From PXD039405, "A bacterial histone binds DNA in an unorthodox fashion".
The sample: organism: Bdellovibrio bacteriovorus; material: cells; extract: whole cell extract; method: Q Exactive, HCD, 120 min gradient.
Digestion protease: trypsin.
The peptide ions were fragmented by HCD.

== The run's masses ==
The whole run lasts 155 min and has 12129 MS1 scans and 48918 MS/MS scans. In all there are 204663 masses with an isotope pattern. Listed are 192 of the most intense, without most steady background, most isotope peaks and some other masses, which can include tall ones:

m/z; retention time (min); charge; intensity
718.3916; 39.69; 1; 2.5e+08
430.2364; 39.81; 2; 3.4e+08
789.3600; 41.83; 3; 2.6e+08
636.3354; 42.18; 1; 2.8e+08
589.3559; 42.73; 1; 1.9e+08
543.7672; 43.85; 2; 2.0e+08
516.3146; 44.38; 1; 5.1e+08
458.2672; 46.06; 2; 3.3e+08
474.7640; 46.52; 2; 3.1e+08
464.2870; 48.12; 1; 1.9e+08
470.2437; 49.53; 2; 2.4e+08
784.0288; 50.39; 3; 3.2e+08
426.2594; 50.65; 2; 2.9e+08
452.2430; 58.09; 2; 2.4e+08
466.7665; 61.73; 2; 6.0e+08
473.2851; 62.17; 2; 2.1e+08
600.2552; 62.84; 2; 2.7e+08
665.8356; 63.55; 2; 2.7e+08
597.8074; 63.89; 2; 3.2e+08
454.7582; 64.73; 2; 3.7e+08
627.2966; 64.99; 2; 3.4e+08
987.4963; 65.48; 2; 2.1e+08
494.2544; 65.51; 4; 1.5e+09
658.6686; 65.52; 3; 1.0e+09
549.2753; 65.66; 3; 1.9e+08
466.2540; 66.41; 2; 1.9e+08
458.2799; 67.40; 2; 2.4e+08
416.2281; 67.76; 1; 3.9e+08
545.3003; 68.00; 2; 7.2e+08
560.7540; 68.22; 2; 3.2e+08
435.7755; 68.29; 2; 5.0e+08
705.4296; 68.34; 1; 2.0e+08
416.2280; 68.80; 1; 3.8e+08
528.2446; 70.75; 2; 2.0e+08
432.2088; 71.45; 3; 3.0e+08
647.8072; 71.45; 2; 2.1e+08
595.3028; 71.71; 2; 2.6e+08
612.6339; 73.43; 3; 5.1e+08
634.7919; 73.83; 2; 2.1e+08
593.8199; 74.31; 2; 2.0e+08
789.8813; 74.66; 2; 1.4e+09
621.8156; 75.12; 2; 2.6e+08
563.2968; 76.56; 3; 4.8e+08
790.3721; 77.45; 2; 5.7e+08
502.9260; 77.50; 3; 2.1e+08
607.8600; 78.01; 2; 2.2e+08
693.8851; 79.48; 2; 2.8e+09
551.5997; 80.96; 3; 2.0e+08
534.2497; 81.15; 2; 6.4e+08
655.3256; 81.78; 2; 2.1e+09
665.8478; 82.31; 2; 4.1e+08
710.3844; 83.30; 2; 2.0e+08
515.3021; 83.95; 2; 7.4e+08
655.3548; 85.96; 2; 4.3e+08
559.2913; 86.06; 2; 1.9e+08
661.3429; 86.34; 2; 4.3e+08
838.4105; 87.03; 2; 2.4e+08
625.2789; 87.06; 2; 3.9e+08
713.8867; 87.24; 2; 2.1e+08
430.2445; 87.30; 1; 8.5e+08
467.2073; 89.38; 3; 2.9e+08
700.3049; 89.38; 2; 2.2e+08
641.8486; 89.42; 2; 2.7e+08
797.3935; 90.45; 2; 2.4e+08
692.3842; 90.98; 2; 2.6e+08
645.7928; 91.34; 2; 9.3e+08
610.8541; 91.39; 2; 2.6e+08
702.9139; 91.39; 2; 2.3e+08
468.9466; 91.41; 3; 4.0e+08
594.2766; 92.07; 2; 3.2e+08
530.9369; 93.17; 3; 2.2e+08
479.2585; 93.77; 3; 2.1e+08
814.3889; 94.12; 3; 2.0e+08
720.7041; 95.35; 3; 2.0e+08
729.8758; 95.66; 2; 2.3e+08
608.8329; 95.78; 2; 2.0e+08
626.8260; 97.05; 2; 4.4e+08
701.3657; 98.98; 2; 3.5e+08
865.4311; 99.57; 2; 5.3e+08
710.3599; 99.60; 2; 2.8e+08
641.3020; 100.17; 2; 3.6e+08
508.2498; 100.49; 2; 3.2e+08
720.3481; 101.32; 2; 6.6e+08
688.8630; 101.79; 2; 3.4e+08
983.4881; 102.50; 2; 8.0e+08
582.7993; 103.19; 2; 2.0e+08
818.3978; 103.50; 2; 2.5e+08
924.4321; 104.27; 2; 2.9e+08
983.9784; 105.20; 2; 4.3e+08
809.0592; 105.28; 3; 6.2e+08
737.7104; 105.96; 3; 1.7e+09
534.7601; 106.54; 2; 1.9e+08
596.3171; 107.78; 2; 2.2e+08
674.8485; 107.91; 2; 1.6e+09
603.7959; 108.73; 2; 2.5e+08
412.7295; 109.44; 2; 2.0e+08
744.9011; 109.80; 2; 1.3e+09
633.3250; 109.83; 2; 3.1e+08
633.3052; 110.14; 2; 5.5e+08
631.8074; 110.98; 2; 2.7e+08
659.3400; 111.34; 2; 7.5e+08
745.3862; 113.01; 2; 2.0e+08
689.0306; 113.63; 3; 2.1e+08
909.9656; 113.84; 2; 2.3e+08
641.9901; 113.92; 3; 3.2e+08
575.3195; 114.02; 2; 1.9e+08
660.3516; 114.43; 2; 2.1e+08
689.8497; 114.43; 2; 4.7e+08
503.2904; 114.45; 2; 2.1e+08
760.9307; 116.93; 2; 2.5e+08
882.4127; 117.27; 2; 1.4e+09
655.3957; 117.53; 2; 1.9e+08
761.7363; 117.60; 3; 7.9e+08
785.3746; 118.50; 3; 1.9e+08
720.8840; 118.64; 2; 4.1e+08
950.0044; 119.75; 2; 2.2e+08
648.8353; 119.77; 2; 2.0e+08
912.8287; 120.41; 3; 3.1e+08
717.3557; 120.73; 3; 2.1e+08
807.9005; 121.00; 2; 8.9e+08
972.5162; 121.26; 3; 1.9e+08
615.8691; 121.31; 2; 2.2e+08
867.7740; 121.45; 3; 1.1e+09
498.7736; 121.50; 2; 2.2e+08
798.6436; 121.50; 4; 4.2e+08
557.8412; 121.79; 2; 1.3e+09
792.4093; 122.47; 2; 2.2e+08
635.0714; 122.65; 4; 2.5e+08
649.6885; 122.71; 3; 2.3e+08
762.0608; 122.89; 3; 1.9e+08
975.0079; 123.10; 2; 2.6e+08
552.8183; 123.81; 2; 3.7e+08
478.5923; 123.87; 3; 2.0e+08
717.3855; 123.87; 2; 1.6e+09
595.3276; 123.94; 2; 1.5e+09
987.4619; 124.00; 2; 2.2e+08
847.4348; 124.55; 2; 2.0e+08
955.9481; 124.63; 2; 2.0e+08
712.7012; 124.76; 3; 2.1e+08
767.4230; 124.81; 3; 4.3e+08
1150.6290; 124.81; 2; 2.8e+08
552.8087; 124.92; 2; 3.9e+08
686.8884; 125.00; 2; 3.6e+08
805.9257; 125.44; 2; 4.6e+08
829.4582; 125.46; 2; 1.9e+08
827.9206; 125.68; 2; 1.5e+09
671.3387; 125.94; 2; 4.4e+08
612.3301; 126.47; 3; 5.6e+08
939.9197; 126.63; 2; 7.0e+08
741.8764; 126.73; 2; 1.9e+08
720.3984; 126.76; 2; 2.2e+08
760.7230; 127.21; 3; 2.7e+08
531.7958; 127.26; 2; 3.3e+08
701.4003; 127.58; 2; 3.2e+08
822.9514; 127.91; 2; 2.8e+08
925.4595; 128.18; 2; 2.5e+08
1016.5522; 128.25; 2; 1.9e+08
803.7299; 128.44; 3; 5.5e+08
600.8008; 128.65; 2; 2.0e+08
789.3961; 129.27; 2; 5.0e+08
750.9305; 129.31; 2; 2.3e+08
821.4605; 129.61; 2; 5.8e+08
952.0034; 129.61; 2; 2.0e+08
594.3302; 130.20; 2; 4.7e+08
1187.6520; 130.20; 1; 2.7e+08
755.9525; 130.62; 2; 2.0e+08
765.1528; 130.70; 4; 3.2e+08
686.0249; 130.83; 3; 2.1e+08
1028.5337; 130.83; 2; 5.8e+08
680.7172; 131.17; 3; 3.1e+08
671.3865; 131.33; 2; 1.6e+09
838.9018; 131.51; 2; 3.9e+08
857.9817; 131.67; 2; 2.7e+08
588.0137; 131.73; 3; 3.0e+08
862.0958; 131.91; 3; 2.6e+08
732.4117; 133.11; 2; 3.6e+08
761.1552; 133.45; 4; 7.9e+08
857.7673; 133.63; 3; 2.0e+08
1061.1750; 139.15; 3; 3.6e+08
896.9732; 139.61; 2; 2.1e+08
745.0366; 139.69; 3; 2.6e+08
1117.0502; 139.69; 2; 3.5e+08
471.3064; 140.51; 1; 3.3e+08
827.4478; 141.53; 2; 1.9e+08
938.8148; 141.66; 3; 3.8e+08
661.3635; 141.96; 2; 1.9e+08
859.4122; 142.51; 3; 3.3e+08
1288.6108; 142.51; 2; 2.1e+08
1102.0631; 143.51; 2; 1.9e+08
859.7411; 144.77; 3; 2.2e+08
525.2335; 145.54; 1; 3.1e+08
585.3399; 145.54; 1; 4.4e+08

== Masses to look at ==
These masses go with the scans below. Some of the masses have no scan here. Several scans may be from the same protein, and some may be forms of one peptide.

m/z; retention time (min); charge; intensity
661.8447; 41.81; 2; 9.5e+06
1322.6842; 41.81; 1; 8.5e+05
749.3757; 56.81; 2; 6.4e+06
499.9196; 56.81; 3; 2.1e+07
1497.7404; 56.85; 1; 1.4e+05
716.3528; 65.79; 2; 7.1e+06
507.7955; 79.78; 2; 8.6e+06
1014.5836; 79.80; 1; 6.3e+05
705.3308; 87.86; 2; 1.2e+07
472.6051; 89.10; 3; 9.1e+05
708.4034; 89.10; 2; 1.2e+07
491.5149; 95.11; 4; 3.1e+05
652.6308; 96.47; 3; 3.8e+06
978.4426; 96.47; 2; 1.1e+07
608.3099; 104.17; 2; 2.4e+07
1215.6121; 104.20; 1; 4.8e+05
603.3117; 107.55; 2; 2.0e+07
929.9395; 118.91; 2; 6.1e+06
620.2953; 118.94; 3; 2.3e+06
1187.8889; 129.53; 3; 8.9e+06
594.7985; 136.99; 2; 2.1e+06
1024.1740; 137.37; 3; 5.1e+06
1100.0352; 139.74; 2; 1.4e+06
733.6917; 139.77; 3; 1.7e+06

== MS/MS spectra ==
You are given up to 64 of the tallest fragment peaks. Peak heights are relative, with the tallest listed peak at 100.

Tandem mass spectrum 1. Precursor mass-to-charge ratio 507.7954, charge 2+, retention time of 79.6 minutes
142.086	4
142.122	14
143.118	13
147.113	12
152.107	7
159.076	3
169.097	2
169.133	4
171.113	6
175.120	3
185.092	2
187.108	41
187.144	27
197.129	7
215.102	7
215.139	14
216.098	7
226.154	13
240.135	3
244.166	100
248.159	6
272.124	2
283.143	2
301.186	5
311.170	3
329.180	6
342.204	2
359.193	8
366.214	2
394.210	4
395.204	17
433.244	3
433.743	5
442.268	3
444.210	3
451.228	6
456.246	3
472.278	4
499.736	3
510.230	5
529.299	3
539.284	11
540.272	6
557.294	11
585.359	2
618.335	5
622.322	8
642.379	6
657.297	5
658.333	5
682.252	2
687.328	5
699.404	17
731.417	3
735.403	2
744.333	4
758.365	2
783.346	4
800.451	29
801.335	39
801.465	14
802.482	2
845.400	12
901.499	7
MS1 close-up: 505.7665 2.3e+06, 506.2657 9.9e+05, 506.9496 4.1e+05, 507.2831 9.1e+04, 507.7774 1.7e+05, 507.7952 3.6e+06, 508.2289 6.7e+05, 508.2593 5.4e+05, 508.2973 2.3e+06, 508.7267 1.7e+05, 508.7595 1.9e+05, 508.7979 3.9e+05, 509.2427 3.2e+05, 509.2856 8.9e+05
Peptide: LTTGGLLDPK [very high]
Protein: Uncharacterized protein (Bd0150, Q6MRD7)
Peak assignments:
142.086	4	none
142.122	14	none
143.118	13	none
147.113	12	y1
152.107	7	none
159.076	3	none
169.097	2	none
169.133	4	none
171.113	6	none
175.120	3	none
185.092	2	none
187.108	41	none
187.144	27	a2
197.129	7	b2-H2O
215.102	7	none
215.139	14	b2
216.098	7	internal TGG
226.154	13	y2-H2O
240.135	3	none
244.166	100	y2
248.159	6	none
272.124	2	none
283.143	2	none
301.186	5	none
311.170	3	none
329.180	6	internal TGGL
342.204	2	internal LLD
359.193	8	y3
366.214	2	none
394.210	4	none
395.204	17	none
433.244	3	none
433.743	5	none
442.268	3	none
444.210	3	none
451.228	6	none
456.246	3	none
472.278	4	y4
499.736	3	none
510.230	5	none
529.299	3	none
539.284	11	none
540.272	6	none
557.294	11	none
585.359	2	y5
618.335	5	none
622.322	8	none
642.379	6	y6
657.297	5	none
658.333	5	none
682.252	2	none
687.328	5	none
699.404	17	y7
731.417	3	none
735.403	2	none
744.333	4	none
758.365	2	none
783.346	4	none
800.451	29	y8
801.335	39	none
801.465	14	none
802.482	2	none
845.400	12	none
901.499	7	y9

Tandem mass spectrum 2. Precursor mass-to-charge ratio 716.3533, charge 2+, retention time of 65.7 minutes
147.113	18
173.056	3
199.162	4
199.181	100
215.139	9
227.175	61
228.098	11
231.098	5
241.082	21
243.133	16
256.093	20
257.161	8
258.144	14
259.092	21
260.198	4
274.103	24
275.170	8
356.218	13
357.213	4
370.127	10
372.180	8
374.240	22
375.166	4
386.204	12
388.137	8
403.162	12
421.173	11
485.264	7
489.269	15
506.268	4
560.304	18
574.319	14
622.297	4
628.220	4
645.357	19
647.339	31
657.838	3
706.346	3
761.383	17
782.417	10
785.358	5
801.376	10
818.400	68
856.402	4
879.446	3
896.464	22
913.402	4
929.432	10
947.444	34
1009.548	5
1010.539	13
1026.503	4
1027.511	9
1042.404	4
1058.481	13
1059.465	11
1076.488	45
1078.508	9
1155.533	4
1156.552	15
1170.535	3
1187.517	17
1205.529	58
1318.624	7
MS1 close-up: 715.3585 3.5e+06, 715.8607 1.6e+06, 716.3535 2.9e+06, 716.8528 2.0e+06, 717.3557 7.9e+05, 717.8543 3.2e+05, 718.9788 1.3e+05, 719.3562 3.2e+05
Peptide: LLEEEGNSADNLK [very high]
Protein: (2Fe-2S) ferredoxin domain-containing protein (Bd0550, Q6MQC5)
Peak assignments:
147.113	18	y1
173.056	3	none
199.162	4	none
199.181	100	a2
215.139	9	internal LE-CO
227.175	61	b2
228.098	11	none
231.098	5	internal EE-CO
241.082	21	internal EE-H2O
243.133	16	internal LE
256.093	20	internal SAD-H2O
257.161	8	none
258.144	14	none
259.092	21	internal EE
260.198	4	y2
274.103	24	internal SAD
275.170	8	none
356.218	13	b3
357.213	4	y3-NH3
370.127	10	internal EEE-H2O
372.180	8	none
374.240	22	y3
375.166	4	none
386.204	12	none
388.137	8	internal EEE
403.162	12	none
421.173	11	none
485.264	7	b4
489.269	15	y4
506.268	4	none
560.304	18	y5
574.319	14	none
622.297	4	none
628.220	4	none
645.357	19	none
647.339	31	y6
657.838	3	none
706.346	3	none
761.383	17	y7
782.417	10	none
785.358	5	none
801.376	10	y8-NH3
818.400	68	y8
856.402	4	none
879.446	3	none
896.464	22	none
913.402	4	none
929.432	10	y9-H2O
947.444	34	y9
1009.548	5	none
1010.539	13	none
1026.503	4	none
1027.511	9	none
1042.404	4	none
1058.481	13	none
1059.465	11	y10-NH3
1076.488	45	y10
1078.508	9	none
1155.533	4	none
1156.552	15	none
1170.535	3	none
1187.517	17	y11-H2O
1205.529	58	y11
1318.624	7	y12

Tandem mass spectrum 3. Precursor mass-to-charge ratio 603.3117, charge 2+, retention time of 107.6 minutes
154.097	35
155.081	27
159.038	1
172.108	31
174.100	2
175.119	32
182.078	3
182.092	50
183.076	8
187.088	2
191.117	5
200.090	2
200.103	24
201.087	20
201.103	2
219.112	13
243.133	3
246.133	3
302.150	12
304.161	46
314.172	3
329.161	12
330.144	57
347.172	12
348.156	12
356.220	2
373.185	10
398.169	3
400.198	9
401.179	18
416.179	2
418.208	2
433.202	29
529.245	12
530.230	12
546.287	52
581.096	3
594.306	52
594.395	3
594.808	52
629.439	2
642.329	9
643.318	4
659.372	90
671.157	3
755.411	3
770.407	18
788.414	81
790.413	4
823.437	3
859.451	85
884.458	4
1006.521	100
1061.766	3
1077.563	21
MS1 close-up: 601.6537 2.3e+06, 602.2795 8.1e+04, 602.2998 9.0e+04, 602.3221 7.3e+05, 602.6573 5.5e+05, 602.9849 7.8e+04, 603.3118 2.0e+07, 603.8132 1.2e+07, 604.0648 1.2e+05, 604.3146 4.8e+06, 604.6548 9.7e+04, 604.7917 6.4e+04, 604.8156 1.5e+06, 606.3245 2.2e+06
Peptide: QAFAELLEER [very high]
Protein: DUF4288 domain-containing protein (Bd1363, Q6MN97)
Peak assignments:
154.097	35	none
155.081	27	none
159.038	1	none
172.108	31	a2
174.100	2	none
175.119	32	y1
182.078	3	none
182.092	50	b2-H2O
183.076	8	b2-NH3
187.088	2	none
191.117	5	internal AF-CO
200.090	2	none
200.103	24	b2
201.087	20	internal AE
201.103	2	none
219.112	13	internal AF
243.133	3	internal EL
246.133	3	none
302.150	12	none
304.161	46	y2
314.172	3	internal AEL
329.161	12	b3-H2O
330.144	57	b3-NH3
347.172	12	b3
348.156	12	internal FAE
356.220	2	internal ELL
373.185	10	none
398.169	3	none
400.198	9	b4-H2O
401.179	18	b4-NH3
416.179	2	y3-NH3
418.208	2	b4
433.202	29	y3
529.245	12	b5-H2O
530.230	12	none
546.287	52	y4
581.096	3	none
594.306	52	parent-H2O++
594.395	3	none
594.808	52	parent-H2O++ isotope
629.439	2	none
642.329	9	b6-H2O
643.318	4	none
659.372	90	y5
671.157	3	none
755.411	3	b7-H2O
770.407	18	y6-H2O
788.414	81	y6
790.413	4	none
823.437	3	none
859.451	85	y7
884.458	4	b8-H2O
1006.521	100	y8
1061.766	3	none
1077.563	21	y9

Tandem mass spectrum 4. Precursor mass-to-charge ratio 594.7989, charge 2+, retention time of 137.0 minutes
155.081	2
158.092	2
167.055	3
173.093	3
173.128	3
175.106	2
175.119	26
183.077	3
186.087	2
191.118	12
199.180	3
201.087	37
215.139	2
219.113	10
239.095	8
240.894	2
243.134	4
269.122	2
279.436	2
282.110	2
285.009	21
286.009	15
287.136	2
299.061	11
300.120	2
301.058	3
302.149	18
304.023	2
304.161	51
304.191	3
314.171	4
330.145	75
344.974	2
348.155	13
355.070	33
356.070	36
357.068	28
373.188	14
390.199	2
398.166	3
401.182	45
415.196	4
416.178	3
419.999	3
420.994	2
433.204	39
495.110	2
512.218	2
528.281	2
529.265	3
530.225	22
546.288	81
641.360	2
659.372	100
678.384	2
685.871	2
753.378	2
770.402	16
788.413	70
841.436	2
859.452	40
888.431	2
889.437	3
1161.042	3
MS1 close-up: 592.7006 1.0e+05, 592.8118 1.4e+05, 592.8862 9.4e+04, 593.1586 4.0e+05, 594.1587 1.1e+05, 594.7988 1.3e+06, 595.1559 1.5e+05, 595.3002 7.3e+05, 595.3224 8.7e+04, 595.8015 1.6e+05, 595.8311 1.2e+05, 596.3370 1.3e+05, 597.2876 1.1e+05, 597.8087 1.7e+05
Relative to scan 3, the neutral mass is about 17.03 Da lighter. The peaks in common include that scan's y1, y2, y3, y4, y5, y6 and y7. Shifted by that mass: that scan's b2 to 183.08, b3 to 330.15, b4 to 401.18.
Peptide: [-17.0265]-QAFAELLEER [very high]
Protein: DUF4288 domain-containing protein (Bd1363, Q6MN97)
Peak assignments:
155.081	2	a2
158.092	2	y1-NH3
167.055	3	none
173.093	3	internal AE-CO
173.128	3	none
175.106	2	none
175.119	26	y1
183.077	3	b2
186.087	2	none
191.118	12	internal AF-CO
199.180	3	none
201.087	37	internal AE
215.139	2	internal EL-CO
219.113	10	internal AF
239.095	8	none
240.894	2	none
243.134	4	internal EL
269.122	2	none
279.436	2	none
282.110	2	none
285.009	21	none
286.009	15	none
287.136	2	y2-NH3
299.061	11	none
300.120	2	none
301.058	3	none
302.149	18	a3
304.023	2	none
304.161	51	y2
304.191	3	none
314.171	4	internal AEL
330.145	75	b3
344.974	2	none
348.155	13	internal FAE
355.070	33	none
356.070	36	none
357.068	28	none
373.188	14	a4
390.199	2	none
398.166	3	none
401.182	45	b4
415.196	4	y3-H2O
416.178	3	y3-NH3
419.999	3	none
420.994	2	none
433.204	39	y3
495.110	2	none
512.218	2	b5-H2O
528.281	2	y4-H2O
529.265	3	y4-NH3
530.225	22	b5
546.288	81	y4
641.360	2	y5-H2O
659.372	100	y5
678.384	2	none
685.871	2	none
753.378	2	none
770.402	16	y6-H2O
788.413	70	y6
841.436	2	y7-H2O
859.452	40	y7
888.431	2	none
889.437	3	none
1161.042	3	none

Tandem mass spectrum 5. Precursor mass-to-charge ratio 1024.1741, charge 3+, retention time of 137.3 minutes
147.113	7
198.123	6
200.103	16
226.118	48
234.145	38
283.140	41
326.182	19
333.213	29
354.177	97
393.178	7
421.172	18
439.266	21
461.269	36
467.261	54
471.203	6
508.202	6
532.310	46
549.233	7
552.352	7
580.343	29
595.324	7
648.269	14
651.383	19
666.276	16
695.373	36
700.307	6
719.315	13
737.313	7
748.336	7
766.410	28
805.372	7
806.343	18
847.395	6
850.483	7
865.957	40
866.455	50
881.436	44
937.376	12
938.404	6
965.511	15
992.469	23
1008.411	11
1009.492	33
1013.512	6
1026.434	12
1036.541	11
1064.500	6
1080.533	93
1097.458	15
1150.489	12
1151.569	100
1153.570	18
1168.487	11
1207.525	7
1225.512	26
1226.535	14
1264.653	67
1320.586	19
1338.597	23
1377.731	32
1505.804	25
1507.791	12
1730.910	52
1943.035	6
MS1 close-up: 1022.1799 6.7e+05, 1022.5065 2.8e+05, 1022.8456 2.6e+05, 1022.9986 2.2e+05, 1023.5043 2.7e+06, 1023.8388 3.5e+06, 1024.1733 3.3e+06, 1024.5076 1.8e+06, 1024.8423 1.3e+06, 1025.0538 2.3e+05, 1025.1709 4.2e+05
Peptide: ASDFSSAASMAAAGIPQGAILAAQDAYAQVSK via the M+2 peak [very high]
Protein: Uncharacterized protein (Bd0150, Q6MRD7)
Peak assignments:
147.113	7	y1
198.123	6	internal PQ-CO
200.103	16	internal AQ
226.118	48	internal PQ
234.145	38	y2
283.140	41	internal PQG
326.182	19	none
333.213	29	y3
354.177	97	internal PQGA
393.178	7	a4
421.172	18	b4
439.266	21	none
461.269	36	y4
467.261	54	internal PQGAI
471.203	6	none
508.202	6	b5
532.310	46	y5
549.233	7	none
552.352	7	none
580.343	29	internal PQGAIL
595.324	7	none
648.269	14	b7-H2O
651.383	19	none
666.276	16	b7
695.373	36	y6
700.307	6	none
719.315	13	none
737.313	7	b8
748.336	7	none
766.410	28	y7
805.372	7	none
806.343	18	none
847.395	6	none
850.483	7	none
865.957	40	y17++
866.455	50	y17++ isotope
881.436	44	y8
937.376	12	b10-H2O
938.404	6	none
965.511	15	none
992.469	23	y9-NH3
1008.411	11	b11-H2O
1009.492	33	y9
1013.512	6	none
1026.434	12	none
1036.541	11	none
1064.500	6	none
1080.533	93	y10
1097.458	15	b12
1150.489	12	b13-H2O
1151.569	100	y11
1153.570	18	none
1168.487	11	b13
1207.525	7	none
1225.512	26	b14
1226.535	14	none
1264.653	67	y12
1320.586	19	b15-H2O
1338.597	23	b15
1377.731	32	y13
1505.804	25	y15
1507.791	12	none
1730.910	52	y17
1943.035	6	none

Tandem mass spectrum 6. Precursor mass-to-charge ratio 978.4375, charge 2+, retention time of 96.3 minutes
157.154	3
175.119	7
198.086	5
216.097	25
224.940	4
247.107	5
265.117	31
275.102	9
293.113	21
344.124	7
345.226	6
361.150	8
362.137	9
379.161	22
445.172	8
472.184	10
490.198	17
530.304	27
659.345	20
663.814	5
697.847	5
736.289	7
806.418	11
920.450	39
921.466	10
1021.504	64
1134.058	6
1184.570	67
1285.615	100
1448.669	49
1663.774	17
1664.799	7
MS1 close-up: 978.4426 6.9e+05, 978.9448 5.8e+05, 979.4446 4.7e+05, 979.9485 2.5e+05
Peptide: EYSQYTYTNFEGQAVR [high]
Protein: DUF4288 domain-containing protein (Bd1363, Q6MN97)
Peak assignments:
157.154	3	none
175.119	7	y1
198.086	5	internal SQ-H2O
216.097	25	internal SQ
224.940	4	none
247.107	5	none
265.117	31	a2
275.102	9	b2-H2O
293.113	21	b2
344.124	7	none
345.226	6	y3
361.150	8	internal YSQ-H2O
362.137	9	b3-H2O
379.161	22	internal YSQ
445.172	8	none
472.184	10	none
490.198	17	b4-H2O
530.304	27	y5
659.345	20	y6
663.814	5	none
697.847	5	none
736.289	7	none
806.418	11	y7
920.450	39	y8
921.466	10	none
1021.504	64	y9
1134.058	6	none
1184.570	67	y10
1285.615	100	y11
1448.669	49	y12
1663.774	17	y14
1664.799	7	none

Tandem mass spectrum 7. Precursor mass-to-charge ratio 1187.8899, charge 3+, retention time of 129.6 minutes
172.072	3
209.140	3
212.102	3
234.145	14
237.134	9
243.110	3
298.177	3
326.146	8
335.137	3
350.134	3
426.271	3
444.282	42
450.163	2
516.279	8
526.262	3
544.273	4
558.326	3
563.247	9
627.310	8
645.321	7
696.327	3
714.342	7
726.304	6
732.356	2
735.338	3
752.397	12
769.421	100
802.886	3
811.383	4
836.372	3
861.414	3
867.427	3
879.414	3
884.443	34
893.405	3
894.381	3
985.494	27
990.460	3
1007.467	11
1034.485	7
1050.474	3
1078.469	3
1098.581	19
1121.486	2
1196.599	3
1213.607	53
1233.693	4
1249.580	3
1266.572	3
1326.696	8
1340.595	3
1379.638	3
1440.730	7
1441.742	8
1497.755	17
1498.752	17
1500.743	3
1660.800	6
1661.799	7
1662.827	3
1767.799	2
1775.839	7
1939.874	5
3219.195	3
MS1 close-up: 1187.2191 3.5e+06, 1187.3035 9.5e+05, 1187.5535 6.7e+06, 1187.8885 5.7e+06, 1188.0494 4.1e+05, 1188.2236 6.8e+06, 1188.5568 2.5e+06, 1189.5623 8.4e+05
Peptide: AAGSSGLTSFQSDGLGNAYDYGNIDLTDPNNPLSK via the M+2 peak [very high]
Protein: Uncharacterized protein (Bd0150, Q6MRD7)
Peak assignments:
172.072	3	internal GN
209.140	3	none
212.102	3	internal PN
234.145	14	y2
237.134	9	none
243.110	3	internal GNA
298.177	3	internal PLS
326.146	8	internal PNN
335.137	3	internal YGN
350.134	3	internal AYD
426.271	3	y4-H2O
444.282	42	y4
450.163	2	internal DYGN
516.279	8	a7
526.262	3	b7-H2O
544.273	4	b7
558.326	3	y5
563.247	9	none
627.310	8	b8-H2O
645.321	7	b8
696.327	3	none
714.342	7	b9-H2O
726.304	6	none
732.356	2	b9
735.338	3	none
752.397	12	y7-NH3
769.421	100	y7
802.886	3	none
811.383	4	none
836.372	3	none
861.414	3	b10-H2O
867.427	3	y8-NH3
879.414	3	b10
884.443	34	y8
893.405	3	none
894.381	3	none
985.494	27	y9
990.460	3	b11-NH3
1007.467	11	b11
1034.485	7	none
1050.474	3	none
1078.469	3	none
1098.581	19	y10
1121.486	2	none
1196.599	3	none
1213.607	53	y11
1233.693	4	none
1249.580	3	none
1266.572	3	b14
1326.696	8	y12
1340.595	3	none
1379.638	3	b15
1440.730	7	y13
1441.742	8	y13 isotope
1497.755	17	y14
1498.752	17	y14 isotope
1500.743	3	none
1660.800	6	y15
1661.799	7	y15 isotope
1662.827	3	none
1767.799	2	b19-NH3
1775.839	7	y16
1939.874	5	none
3219.195	3	none

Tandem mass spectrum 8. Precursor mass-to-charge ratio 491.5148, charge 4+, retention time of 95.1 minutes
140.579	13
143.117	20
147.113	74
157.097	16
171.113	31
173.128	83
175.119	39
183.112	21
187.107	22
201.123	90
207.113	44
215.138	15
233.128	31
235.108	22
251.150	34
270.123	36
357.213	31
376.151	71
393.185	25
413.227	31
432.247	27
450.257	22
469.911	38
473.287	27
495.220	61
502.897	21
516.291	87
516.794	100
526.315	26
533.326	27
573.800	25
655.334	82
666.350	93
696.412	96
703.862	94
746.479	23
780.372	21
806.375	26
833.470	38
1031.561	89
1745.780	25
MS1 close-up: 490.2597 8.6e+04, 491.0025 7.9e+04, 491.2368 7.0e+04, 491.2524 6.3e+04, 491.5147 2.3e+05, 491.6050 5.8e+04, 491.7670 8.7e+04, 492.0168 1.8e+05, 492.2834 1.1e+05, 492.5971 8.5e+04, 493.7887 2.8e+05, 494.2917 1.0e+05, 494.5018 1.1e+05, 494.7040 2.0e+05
Peptide: VTVGLSPYDPTHGLITHR [very high]
Protein: Translation initiation factor IF-1 (infA, Q6MQY1)
Peak assignments:
140.579	13	none
143.117	20	internal GL-CO
147.113	74	none
157.097	16	internal VG
171.113	31	internal GL
173.128	83	a2
175.119	39	y1
183.112	21	b2-H2O
187.107	22	none
201.123	90	b2
207.113	44	y3++
215.138	15	internal IT
233.128	31	none
235.108	22	none
251.150	34	none
270.123	36	none
357.213	31	b4
376.151	71	internal PYD
393.185	25	internal PTHG
413.227	31	y3
432.247	27	none
450.257	22	none
469.911	38	none
473.287	27	none
495.220	61	none
502.897	21	none
516.291	87	y9++
516.794	100	y9++ isotope
526.315	26	y4
533.326	27	none
573.800	25	y10++
655.334	82	y11++
666.350	93	none
696.412	96	y6
703.862	94	y12++
746.479	23	none
780.372	21	none
806.375	26	none
833.470	38	y7
1031.561	89	y9
1745.780	25	none

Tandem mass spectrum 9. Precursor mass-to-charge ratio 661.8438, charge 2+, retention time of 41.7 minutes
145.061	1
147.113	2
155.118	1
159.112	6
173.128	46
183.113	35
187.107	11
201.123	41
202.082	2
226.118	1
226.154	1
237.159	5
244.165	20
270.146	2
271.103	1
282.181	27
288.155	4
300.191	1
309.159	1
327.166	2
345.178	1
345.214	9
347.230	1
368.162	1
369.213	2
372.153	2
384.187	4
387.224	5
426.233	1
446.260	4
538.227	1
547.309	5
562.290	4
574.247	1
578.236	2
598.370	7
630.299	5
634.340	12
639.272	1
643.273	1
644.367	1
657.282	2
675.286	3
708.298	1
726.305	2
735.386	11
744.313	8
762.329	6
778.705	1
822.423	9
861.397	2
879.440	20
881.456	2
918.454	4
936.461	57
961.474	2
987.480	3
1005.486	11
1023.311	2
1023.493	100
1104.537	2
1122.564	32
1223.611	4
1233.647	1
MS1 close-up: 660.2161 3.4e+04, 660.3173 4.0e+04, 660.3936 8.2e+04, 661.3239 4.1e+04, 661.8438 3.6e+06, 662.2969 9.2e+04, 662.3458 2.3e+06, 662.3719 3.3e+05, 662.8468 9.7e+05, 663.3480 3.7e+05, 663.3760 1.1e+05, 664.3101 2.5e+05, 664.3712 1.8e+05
Peptide: VTVSGGSTSTTTPK [very high]
Protein: Uncharacterized protein (Bd0150, Q6MRD7)
Peak assignments:
145.061	1	internal SG
147.113	2	y1
155.118	1	none
159.112	6	internal VS-CO
173.128	46	a2
183.113	35	b2-H2O
187.107	11	internal VS
201.123	41	b2
202.082	2	internal SGG
226.118	1	none
226.154	1	y2-H2O
237.159	5	none
244.165	20	y2
270.146	2	internal TVS-H2O
271.103	1	none
282.181	27	b3-H2O
288.155	4	internal TVS
300.191	1	b3
309.159	1	none
327.166	2	none
345.178	1	internal TVSG
345.214	9	y3
347.230	1	none
368.162	1	none
369.213	2	b4-H2O
372.153	2	none
384.187	4	none
387.224	5	b4
426.233	1	b5-H2O
446.260	4	y4
538.227	1	none
547.309	5	y5
562.290	4	none
574.247	1	none
578.236	2	none
598.370	7	none
630.299	5	none
634.340	12	y6
639.272	1	none
643.273	1	none
644.367	1	none
657.282	2	none
675.286	3	none
708.298	1	none
726.305	2	none
735.386	11	y7
744.313	8	none
762.329	6	none
778.705	1	none
822.423	9	y8
861.397	2	none
879.440	20	y9
881.456	2	none
918.454	4	y10-H2O
936.461	57	y10
961.474	2	none
987.480	3	none
1005.486	11	y11-H2O
1023.311	2	none
1023.493	100	y11
1104.537	2	none
1122.564	32	y12
1223.611	4	y13
1233.647	1	none

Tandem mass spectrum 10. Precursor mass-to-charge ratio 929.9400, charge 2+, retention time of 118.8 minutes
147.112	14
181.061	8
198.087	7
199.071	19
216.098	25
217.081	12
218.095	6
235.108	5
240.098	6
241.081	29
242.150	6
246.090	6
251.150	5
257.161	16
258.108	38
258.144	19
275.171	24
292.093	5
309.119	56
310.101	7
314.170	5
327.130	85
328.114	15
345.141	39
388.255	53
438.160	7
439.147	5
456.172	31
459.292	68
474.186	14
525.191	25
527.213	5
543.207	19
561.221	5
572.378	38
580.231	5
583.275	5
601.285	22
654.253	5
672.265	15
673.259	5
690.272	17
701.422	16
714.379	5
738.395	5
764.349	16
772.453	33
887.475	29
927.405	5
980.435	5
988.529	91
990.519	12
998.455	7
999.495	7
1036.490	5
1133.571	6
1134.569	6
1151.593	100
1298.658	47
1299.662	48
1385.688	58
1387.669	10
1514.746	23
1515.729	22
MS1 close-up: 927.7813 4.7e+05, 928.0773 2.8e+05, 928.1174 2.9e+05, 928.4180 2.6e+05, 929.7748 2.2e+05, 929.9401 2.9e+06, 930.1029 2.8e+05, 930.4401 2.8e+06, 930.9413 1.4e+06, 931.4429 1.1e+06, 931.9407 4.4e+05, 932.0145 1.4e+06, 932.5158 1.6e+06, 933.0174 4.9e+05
Peptide: ESQESFYTDAELALQK [very high]
Protein: Uncharacterized protein (Bd0150, Q6MRD7)
Peak assignments:
147.112	14	y1
181.061	8	none
198.087	7	internal SQ-H2O
199.071	19	b2-H2O
216.098	25	internal SQ
217.081	12	b2
218.095	6	none
235.108	5	internal SF
240.098	6	internal QE-H2O
241.081	29	none
242.150	6	internal LQ
246.090	6	none
251.150	5	none
257.161	16	y2-H2O
258.108	38	internal QE
258.144	19	y2-NH3
275.171	24	y2
292.093	5	none
309.119	56	none
310.101	7	none
314.170	5	internal AEL
327.130	85	b3-H2O
328.114	15	b3-NH3
345.141	39	b3
388.255	53	y3
438.160	7	none
439.147	5	none
456.172	31	b4-H2O
459.292	68	y4
474.186	14	b4
525.191	25	none
527.213	5	internal ESFY
543.207	19	b5-H2O
561.221	5	b5
572.378	38	y5
580.231	5	none
583.275	5	none
601.285	22	none
654.253	5	none
672.265	15	none
673.259	5	none
690.272	17	b6-H2O
701.422	16	y6
714.379	5	none
738.395	5	none
764.349	16	none
772.453	33	y7
887.475	29	y8
927.405	5	none
980.435	5	none
988.529	91	y9
990.519	12	none
998.455	7	none
999.495	7	none
1036.490	5	none
1133.571	6	y10-H2O
1134.569	6	y10-NH3
1151.593	100	y10
1298.658	47	y11
1299.662	48	y11 isotope
1385.688	58	y12
1387.669	10	none
1514.746	23	y13
1515.729	22	none

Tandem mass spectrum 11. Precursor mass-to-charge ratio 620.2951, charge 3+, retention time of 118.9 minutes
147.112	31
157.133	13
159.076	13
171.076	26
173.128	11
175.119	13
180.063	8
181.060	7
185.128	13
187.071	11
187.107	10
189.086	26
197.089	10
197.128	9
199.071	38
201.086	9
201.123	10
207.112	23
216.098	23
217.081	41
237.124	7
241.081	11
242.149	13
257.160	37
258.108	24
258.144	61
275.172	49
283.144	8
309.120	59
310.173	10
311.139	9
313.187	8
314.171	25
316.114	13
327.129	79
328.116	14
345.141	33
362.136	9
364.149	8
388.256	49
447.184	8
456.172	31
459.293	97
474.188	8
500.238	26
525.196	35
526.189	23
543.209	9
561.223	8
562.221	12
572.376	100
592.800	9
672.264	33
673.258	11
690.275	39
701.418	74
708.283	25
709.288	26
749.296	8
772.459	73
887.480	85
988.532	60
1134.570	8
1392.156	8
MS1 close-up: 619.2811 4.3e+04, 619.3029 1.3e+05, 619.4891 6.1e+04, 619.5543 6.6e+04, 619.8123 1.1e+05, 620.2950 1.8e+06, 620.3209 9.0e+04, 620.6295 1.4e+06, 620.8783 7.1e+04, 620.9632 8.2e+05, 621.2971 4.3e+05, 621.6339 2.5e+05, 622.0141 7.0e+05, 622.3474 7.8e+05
Same neutral mass as scan 10, at another charge and at about the same time. Shared peaks include that scan's y2, y3, y4, y5, y6, y7, y8 and y9.
Peptide: ESQESFYTDAELALQK [very high]
Protein: Uncharacterized protein (Bd0150, Q6MRD7)
Peak assignments:
147.112	31	y1
157.133	13	internal LA-CO
159.076	13	internal DA-CO
171.076	26	none
173.128	11	none
175.119	13	none
180.063	8	none
181.060	7	none
185.128	13	internal LA
187.071	11	internal DA
187.107	10	none
189.086	26	a2
197.089	10	none
197.128	9	none
199.071	38	b2-H2O
201.086	9	internal AE
201.123	10	none
207.112	23	none
216.098	23	internal SQ
217.081	41	b2
237.124	7	none
241.081	11	none
242.149	13	internal LQ
257.160	37	y2-H2O
258.108	24	internal QE
258.144	61	y2-NH3
275.172	49	y2
283.144	8	internal FY-CO
309.120	59	none
310.173	10	none
311.139	9	internal FY
313.187	8	internal ALQ
314.171	25	internal AEL
316.114	13	internal DAE
327.129	79	b3-H2O
328.116	14	b3-NH3
345.141	33	b3
362.136	9	none
364.149	8	internal ESF
388.256	49	y3
447.184	8	none
456.172	31	b4-H2O
459.293	97	y4
474.188	8	b4
500.238	26	none
525.196	35	none
526.189	23	none
543.209	9	b5-H2O
561.223	8	none
562.221	12	none
572.376	100	y5
592.800	9	none
672.264	33	none
673.258	11	none
690.275	39	b6-H2O
701.418	74	y6
708.283	25	b6
709.288	26	none
749.296	8	none
772.459	73	y7
887.480	85	y8
988.532	60	y9
1134.570	8	y10-NH3
1392.156	8	none

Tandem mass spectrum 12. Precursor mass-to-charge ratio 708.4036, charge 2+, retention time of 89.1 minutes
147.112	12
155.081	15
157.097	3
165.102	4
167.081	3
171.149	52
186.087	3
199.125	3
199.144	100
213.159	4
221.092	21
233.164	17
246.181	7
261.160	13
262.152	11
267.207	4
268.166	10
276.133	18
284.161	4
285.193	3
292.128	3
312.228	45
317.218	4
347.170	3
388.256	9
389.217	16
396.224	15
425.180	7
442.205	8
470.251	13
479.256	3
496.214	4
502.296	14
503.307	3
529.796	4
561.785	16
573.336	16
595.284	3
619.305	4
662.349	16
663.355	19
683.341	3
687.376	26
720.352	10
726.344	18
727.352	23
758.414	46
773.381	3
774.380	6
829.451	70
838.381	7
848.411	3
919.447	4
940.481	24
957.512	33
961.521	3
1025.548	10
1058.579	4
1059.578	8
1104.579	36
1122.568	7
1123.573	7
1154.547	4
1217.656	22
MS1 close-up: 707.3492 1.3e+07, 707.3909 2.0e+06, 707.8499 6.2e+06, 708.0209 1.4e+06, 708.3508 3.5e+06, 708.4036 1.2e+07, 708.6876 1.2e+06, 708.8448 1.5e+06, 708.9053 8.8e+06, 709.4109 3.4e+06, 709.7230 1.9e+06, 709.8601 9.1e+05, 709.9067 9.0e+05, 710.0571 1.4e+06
Peptide: VVLFQAANANAAVK [very high]
Protein: DUF4288 domain-containing protein (Bd1363, Q6MN97)
Peak assignments:
147.112	12	y1
155.081	15	none
157.097	3	none
165.102	4	none
167.081	3	none
171.149	52	a2
186.087	3	internal AN
199.125	3	none
199.144	100	b2
213.159	4	internal VL
221.092	21	none
233.164	17	internal LF-CO
246.181	7	y2
261.160	13	internal LF
262.152	11	none
267.207	4	none
268.166	10	none
276.133	18	internal FQ
284.161	4	none
285.193	3	none
292.128	3	none
312.228	45	b3
317.218	4	y3
347.170	3	internal FQA
388.256	9	y4
389.217	16	internal LFQ
396.224	15	none
425.180	7	none
442.205	8	none
470.251	13	none
479.256	3	y10++
496.214	4	none
502.296	14	y5
503.307	3	none
529.796	4	none
561.785	16	none
573.336	16	y6
595.284	3	none
619.305	4	none
662.349	16	none
663.355	19	none
683.341	3	none
687.376	26	y7
720.352	10	none
726.344	18	none
727.352	23	none
758.414	46	y8
773.381	3	none
774.380	6	none
829.451	70	y9
838.381	7	none
848.411	3	none
919.447	4	none
940.481	24	y10-NH3
957.512	33	y10
961.521	3	none
1025.548	10	none
1058.579	4	none
1059.578	8	none
1104.579	36	y11
1122.568	7	none
1123.573	7	none
1154.547	4	none
1217.656	22	y12

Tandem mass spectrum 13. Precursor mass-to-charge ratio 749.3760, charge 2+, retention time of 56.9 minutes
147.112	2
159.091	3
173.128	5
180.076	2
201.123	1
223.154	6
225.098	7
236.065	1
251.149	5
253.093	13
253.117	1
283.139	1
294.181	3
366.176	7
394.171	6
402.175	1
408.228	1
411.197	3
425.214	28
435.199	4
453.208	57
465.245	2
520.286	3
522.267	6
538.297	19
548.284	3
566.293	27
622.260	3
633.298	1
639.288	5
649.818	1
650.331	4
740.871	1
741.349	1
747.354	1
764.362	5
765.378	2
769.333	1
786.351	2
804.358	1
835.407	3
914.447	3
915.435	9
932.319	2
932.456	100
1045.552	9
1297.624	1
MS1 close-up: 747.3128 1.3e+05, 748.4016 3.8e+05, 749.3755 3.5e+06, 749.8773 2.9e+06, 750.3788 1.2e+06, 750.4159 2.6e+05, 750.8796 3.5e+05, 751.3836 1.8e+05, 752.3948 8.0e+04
Peptide: SIDHIPANQGGNFK [very high]
Protein: Glutamate-1-semialdehyde 2,1-aminomutase (hemL, Q6MHT9)
Peak assignments:
147.112	2	y1
159.091	3	none
173.128	5	a2
180.076	2	none
201.123	1	b2
223.154	6	internal HI-CO
225.098	7	internal DH-CO
236.065	1	none
251.149	5	internal HI
253.093	13	internal DH
253.117	1	none
283.139	1	internal PAN
294.181	3	y2
366.176	7	internal IDH
394.171	6	none
402.175	1	none
408.228	1	y3
411.197	3	internal PANQ
425.214	28	a4
435.199	4	b4-H2O
453.208	57	b4
465.245	2	y4
520.286	3	none
522.267	6	y5
538.297	19	a5
548.284	3	b5-H2O
566.293	27	b5
622.260	3	none
633.298	1	y6-NH3
639.288	5	none
649.818	1	none
650.331	4	y6
740.871	1	none
741.349	1	none
747.354	1	none
764.362	5	y7
765.378	2	none
769.333	1	none
786.351	2	none
804.358	1	none
835.407	3	y8
914.447	3	none
915.435	9	y9-NH3
932.319	2	none
932.456	100	y9
1045.552	9	none
1297.624	1	y12

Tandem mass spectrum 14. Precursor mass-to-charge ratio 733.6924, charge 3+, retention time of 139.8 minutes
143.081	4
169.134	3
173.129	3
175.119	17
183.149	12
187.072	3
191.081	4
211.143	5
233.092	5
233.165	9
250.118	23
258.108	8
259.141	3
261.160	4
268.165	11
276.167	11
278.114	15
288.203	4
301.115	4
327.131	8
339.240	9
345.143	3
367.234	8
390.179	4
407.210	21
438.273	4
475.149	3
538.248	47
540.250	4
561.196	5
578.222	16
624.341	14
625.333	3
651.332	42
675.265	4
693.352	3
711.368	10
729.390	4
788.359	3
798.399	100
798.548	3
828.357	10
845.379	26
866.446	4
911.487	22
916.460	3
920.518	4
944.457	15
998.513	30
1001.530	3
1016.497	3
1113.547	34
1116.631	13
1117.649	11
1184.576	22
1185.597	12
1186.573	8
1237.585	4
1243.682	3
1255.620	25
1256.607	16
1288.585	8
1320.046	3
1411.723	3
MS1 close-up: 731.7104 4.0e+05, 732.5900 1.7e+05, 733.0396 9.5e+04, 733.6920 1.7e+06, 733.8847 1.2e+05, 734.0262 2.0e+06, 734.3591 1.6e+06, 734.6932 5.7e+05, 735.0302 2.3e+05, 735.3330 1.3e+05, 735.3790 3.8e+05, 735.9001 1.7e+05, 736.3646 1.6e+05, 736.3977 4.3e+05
Peptide: NYNGEPIGVAADSIFLMMTR [very high]
Protein: Uncharacterized protein (Bd0150, Q6MRD7)
Peak assignments:
143.081	4	internal AA
169.134	3	none
173.129	3	none
175.119	17	y1
183.149	12	internal PI-CO
187.072	3	internal GE
191.081	4	none
211.143	5	internal PI
233.092	5	none
233.165	9	internal IF-CO
250.118	23	a2
258.108	8	internal AAD
259.141	3	y2-NH3
261.160	4	internal IF
268.165	11	internal PIG
276.167	11	y2
278.114	15	b2
288.203	4	none
301.115	4	internal NGE
327.131	8	none
339.240	9	none
345.143	3	internal AADS
367.234	8	internal PIGV
390.179	4	y3-NH3
407.210	21	y3
438.273	4	internal PIGVA
475.149	3	none
538.248	47	y4
540.250	4	none
561.196	5	b5-NH3
578.222	16	b5
624.341	14	none
625.333	3	none
651.332	42	y5
675.265	4	none
693.352	3	none
711.368	10	none
729.390	4	none
788.359	3	b7
798.399	100	y6
798.548	3	none
828.357	10	b8-NH3
845.379	26	b8
866.446	4	none
911.487	22	y7
916.460	3	a9
920.518	4	none
944.457	15	b9
998.513	30	y8
1001.530	3	none
1016.497	3	none
1113.547	34	y9
1116.631	13	none
1117.649	11	none
1184.576	22	y10
1185.597	12	none
1186.573	8	none
1237.585	4	none
1243.682	3	none
1255.620	25	y11
1256.607	16	none
1288.585	8	b13
1320.046	3	none
1411.723	3	y13

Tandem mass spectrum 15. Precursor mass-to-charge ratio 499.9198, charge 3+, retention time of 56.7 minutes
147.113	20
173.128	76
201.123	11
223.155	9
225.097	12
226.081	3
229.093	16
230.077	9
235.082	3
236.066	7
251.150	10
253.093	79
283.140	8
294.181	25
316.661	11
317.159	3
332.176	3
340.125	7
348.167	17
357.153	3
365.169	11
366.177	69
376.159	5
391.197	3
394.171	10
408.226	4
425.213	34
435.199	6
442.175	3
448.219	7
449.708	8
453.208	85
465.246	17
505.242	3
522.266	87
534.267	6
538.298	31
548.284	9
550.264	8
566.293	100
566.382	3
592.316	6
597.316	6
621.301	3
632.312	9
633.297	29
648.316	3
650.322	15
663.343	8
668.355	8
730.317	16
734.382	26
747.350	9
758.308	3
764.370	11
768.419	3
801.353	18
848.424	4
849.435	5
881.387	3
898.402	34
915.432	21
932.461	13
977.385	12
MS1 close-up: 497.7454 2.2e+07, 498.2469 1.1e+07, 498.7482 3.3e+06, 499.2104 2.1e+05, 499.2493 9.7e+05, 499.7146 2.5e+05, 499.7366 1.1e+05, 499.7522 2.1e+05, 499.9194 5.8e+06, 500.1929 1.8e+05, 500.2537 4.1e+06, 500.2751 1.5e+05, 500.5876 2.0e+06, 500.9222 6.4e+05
The same neutral mass as scan 13, in a different charge state and at about the same time. The peaks in common include scan 13's y1, y2, y3, y4, y5, y6, y7 and y9.
Peptide: SIDHIPANQGGNFK [very high]
Protein: Glutamate-1-semialdehyde 2,1-aminomutase (hemL, Q6MHT9)
Peak assignments:
147.113	20	y1
173.128	76	a2
201.123	11	b2
223.155	9	internal HI-CO
225.097	12	internal DH-CO
226.081	3	none
229.093	16	internal GGN
230.077	9	none
235.082	3	none
236.066	7	none
251.150	10	internal HI
253.093	79	internal DH
283.140	8	internal PAN
294.181	25	y2
316.661	11	none
317.159	3	none
332.176	3	b6++
340.125	7	none
348.167	17	none
357.153	3	internal NQGG
365.169	11	none
366.177	69	internal IDH
376.159	5	internal GGNF
391.197	3	y3-NH3
394.171	10	none
408.226	4	y3
425.213	34	a4
435.199	6	b4-H2O
442.175	3	none
448.219	7	y4-NH3
449.708	8	none
453.208	85	b4
465.246	17	y4
505.242	3	y5-NH3
522.266	87	y5
534.267	6	none
538.298	31	a5
548.284	9	b5-H2O
550.264	8	none
566.293	100	b5
566.382	3	none
592.316	6	none
597.316	6	none
621.301	3	none
632.312	9	none
633.297	29	y6-NH3
648.316	3	none
650.322	15	y6
663.343	8	b6
668.355	8	none
730.317	16	none
734.382	26	b7
747.350	9	none
758.308	3	none
764.370	11	y7
768.419	3	none
801.353	18	none
848.424	4	b8
849.435	5	none
881.387	3	none
898.402	34	none
915.432	21	y9-NH3
932.461	13	y9
977.385	12	none

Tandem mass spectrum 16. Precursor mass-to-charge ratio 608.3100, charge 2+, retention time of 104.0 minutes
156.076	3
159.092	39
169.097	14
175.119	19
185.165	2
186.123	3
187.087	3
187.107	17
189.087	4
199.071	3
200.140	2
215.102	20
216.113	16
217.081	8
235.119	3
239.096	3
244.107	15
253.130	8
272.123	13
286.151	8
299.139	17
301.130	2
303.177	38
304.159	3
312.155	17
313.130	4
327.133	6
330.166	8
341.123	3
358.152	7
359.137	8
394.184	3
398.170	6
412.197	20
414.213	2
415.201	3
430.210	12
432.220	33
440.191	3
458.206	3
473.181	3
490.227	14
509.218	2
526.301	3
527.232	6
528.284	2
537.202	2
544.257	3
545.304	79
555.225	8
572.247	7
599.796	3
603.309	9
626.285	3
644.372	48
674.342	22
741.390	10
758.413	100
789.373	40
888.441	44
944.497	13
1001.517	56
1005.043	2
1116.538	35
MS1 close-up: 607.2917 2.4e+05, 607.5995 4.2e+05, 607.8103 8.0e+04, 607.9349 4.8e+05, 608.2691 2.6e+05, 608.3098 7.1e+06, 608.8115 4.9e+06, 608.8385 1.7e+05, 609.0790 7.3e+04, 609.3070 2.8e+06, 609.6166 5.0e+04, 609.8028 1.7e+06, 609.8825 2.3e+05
Peptide: VDGWNVLEQR [very high]
Protein: Glutamate-1-semialdehyde 2,1-aminomutase (hemL, Q6MHT9)
Peak assignments:
156.076	3	none
159.092	39	imm(W)
169.097	14	none
175.119	19	y1
185.165	2	none
186.123	3	none
187.087	3	none
187.107	17	a2
189.087	4	none
199.071	3	none
200.140	2	none
215.102	20	b2
216.113	16	internal GW-CO
217.081	8	none
235.119	3	none
239.096	3	none
244.107	15	internal GW
253.130	8	none
272.123	13	b3
286.151	8	y2-NH3
299.139	17	none
301.130	2	internal WN
303.177	38	y2
304.159	3	none
312.155	17	none
313.130	4	none
327.133	6	none
330.166	8	none
341.123	3	none
358.152	7	internal GWN
359.137	8	internal DGW
394.184	3	none
398.170	6	none
412.197	20	none
414.213	2	y3-H2O
415.201	3	none
430.210	12	a4
432.220	33	y3
440.191	3	b4-H2O
458.206	3	b4
473.181	3	internal DGWN
490.227	14	none
509.218	2	none
526.301	3	none
527.232	6	none
528.284	2	y4-NH3
537.202	2	none
544.257	3	none
545.304	79	y4
555.225	8	b5-NH3
572.247	7	b5
599.796	3	parent-NH3++
603.309	9	none
626.285	3	none
644.372	48	y5
674.342	22	none
741.390	10	y6-NH3
758.413	100	y6
789.373	40	none
888.441	44	none
944.497	13	y7
1001.517	56	y8
1005.043	2	none
1116.538	35	y9

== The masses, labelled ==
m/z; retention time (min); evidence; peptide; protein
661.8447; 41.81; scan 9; VTVSGGSTSTTTPK; Uncharacterized protein (Q6MRD7)
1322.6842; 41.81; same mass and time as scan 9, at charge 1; VTVSGGSTSTTTPK; Uncharacterized protein (Q6MRD7)
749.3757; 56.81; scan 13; SIDHIPANQGGNFK; hemL
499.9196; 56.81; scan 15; SIDHIPANQGGNFK; hemL
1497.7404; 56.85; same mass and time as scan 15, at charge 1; SIDHIPANQGGNFK; hemL
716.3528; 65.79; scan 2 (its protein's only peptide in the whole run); LLEEEGNSADNLK; (2Fe-2S) ferredoxin domain-containing protein (Q6MQC5) (rests on one peptide)
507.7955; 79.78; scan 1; LTTGGLLDPK; Uncharacterized protein (Q6MRD7)
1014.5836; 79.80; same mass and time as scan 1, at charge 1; LTTGGLLDPK; Uncharacterized protein (Q6MRD7)
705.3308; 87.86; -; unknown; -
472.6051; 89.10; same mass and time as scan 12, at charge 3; VVLFQAANANAAVK; DUF4288 domain-containing protein (Q6MN97)
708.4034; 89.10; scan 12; VVLFQAANANAAVK; DUF4288 domain-containing protein (Q6MN97)
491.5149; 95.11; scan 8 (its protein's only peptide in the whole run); VTVGLSPYDPTHGLITHR; infA (rests on one peptide)
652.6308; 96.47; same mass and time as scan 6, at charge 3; EYSQYTYTNFEGQAVR; DUF4288 domain-containing protein (Q6MN97)
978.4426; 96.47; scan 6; EYSQYTYTNFEGQAVR; DUF4288 domain-containing protein (Q6MN97)
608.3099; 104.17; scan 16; VDGWNVLEQR; hemL
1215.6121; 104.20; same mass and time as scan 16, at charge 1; VDGWNVLEQR; hemL
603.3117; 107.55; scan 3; QAFAELLEER; DUF4288 domain-containing protein (Q6MN97)
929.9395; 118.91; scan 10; ESQESFYTDAELALQK; Uncharacterized protein (Q6MRD7)
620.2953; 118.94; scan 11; ESQESFYTDAELALQK; Uncharacterized protein (Q6MRD7)
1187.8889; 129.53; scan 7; AAGSSGLTSFQSDGLGNAYDYGNIDLTDPNNPLSK via the M+2 peak; Uncharacterized protein (Q6MRD7)
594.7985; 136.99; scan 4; [-17.0265]-QAFAELLEER; DUF4288 domain-containing protein (Q6MN97)
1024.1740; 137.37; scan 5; ASDFSSAASMAAAGIPQGAILAAQDAYAQVSK via the M+2 peak; Uncharacterized protein (Q6MRD7)
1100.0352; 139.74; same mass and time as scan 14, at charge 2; NYNGEPIGVAADSIFLMMTR; Uncharacterized protein (Q6MRD7)
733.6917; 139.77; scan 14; NYNGEPIGVAADSIFLMMTR; Uncharacterized protein (Q6MRD7)

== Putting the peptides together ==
- Scans 1, 5, 7, 9, 10, 11 and 14: 6 peptides of Uncharacterized protein (Bd0150, Q6MRD7). These scans cover residues 24-37, 123-157, 171-180, 194-225, 296-315 and 321-336 of its 336 residues.
- Scans 3, 4, 6 and 12: 3 peptides of DUF4288 domain-containing protein (Bd1363, Q6MN97). These scans cover residues 27-50 and 58-73 of its 140 residues.
- Scans 13, 15 and 16: 2 peptides of Glutamate-1-semialdehyde 2,1-aminomutase (hemL, Q6MHT9). These scans cover residues 320-329 and 369-382 of its 426 residues.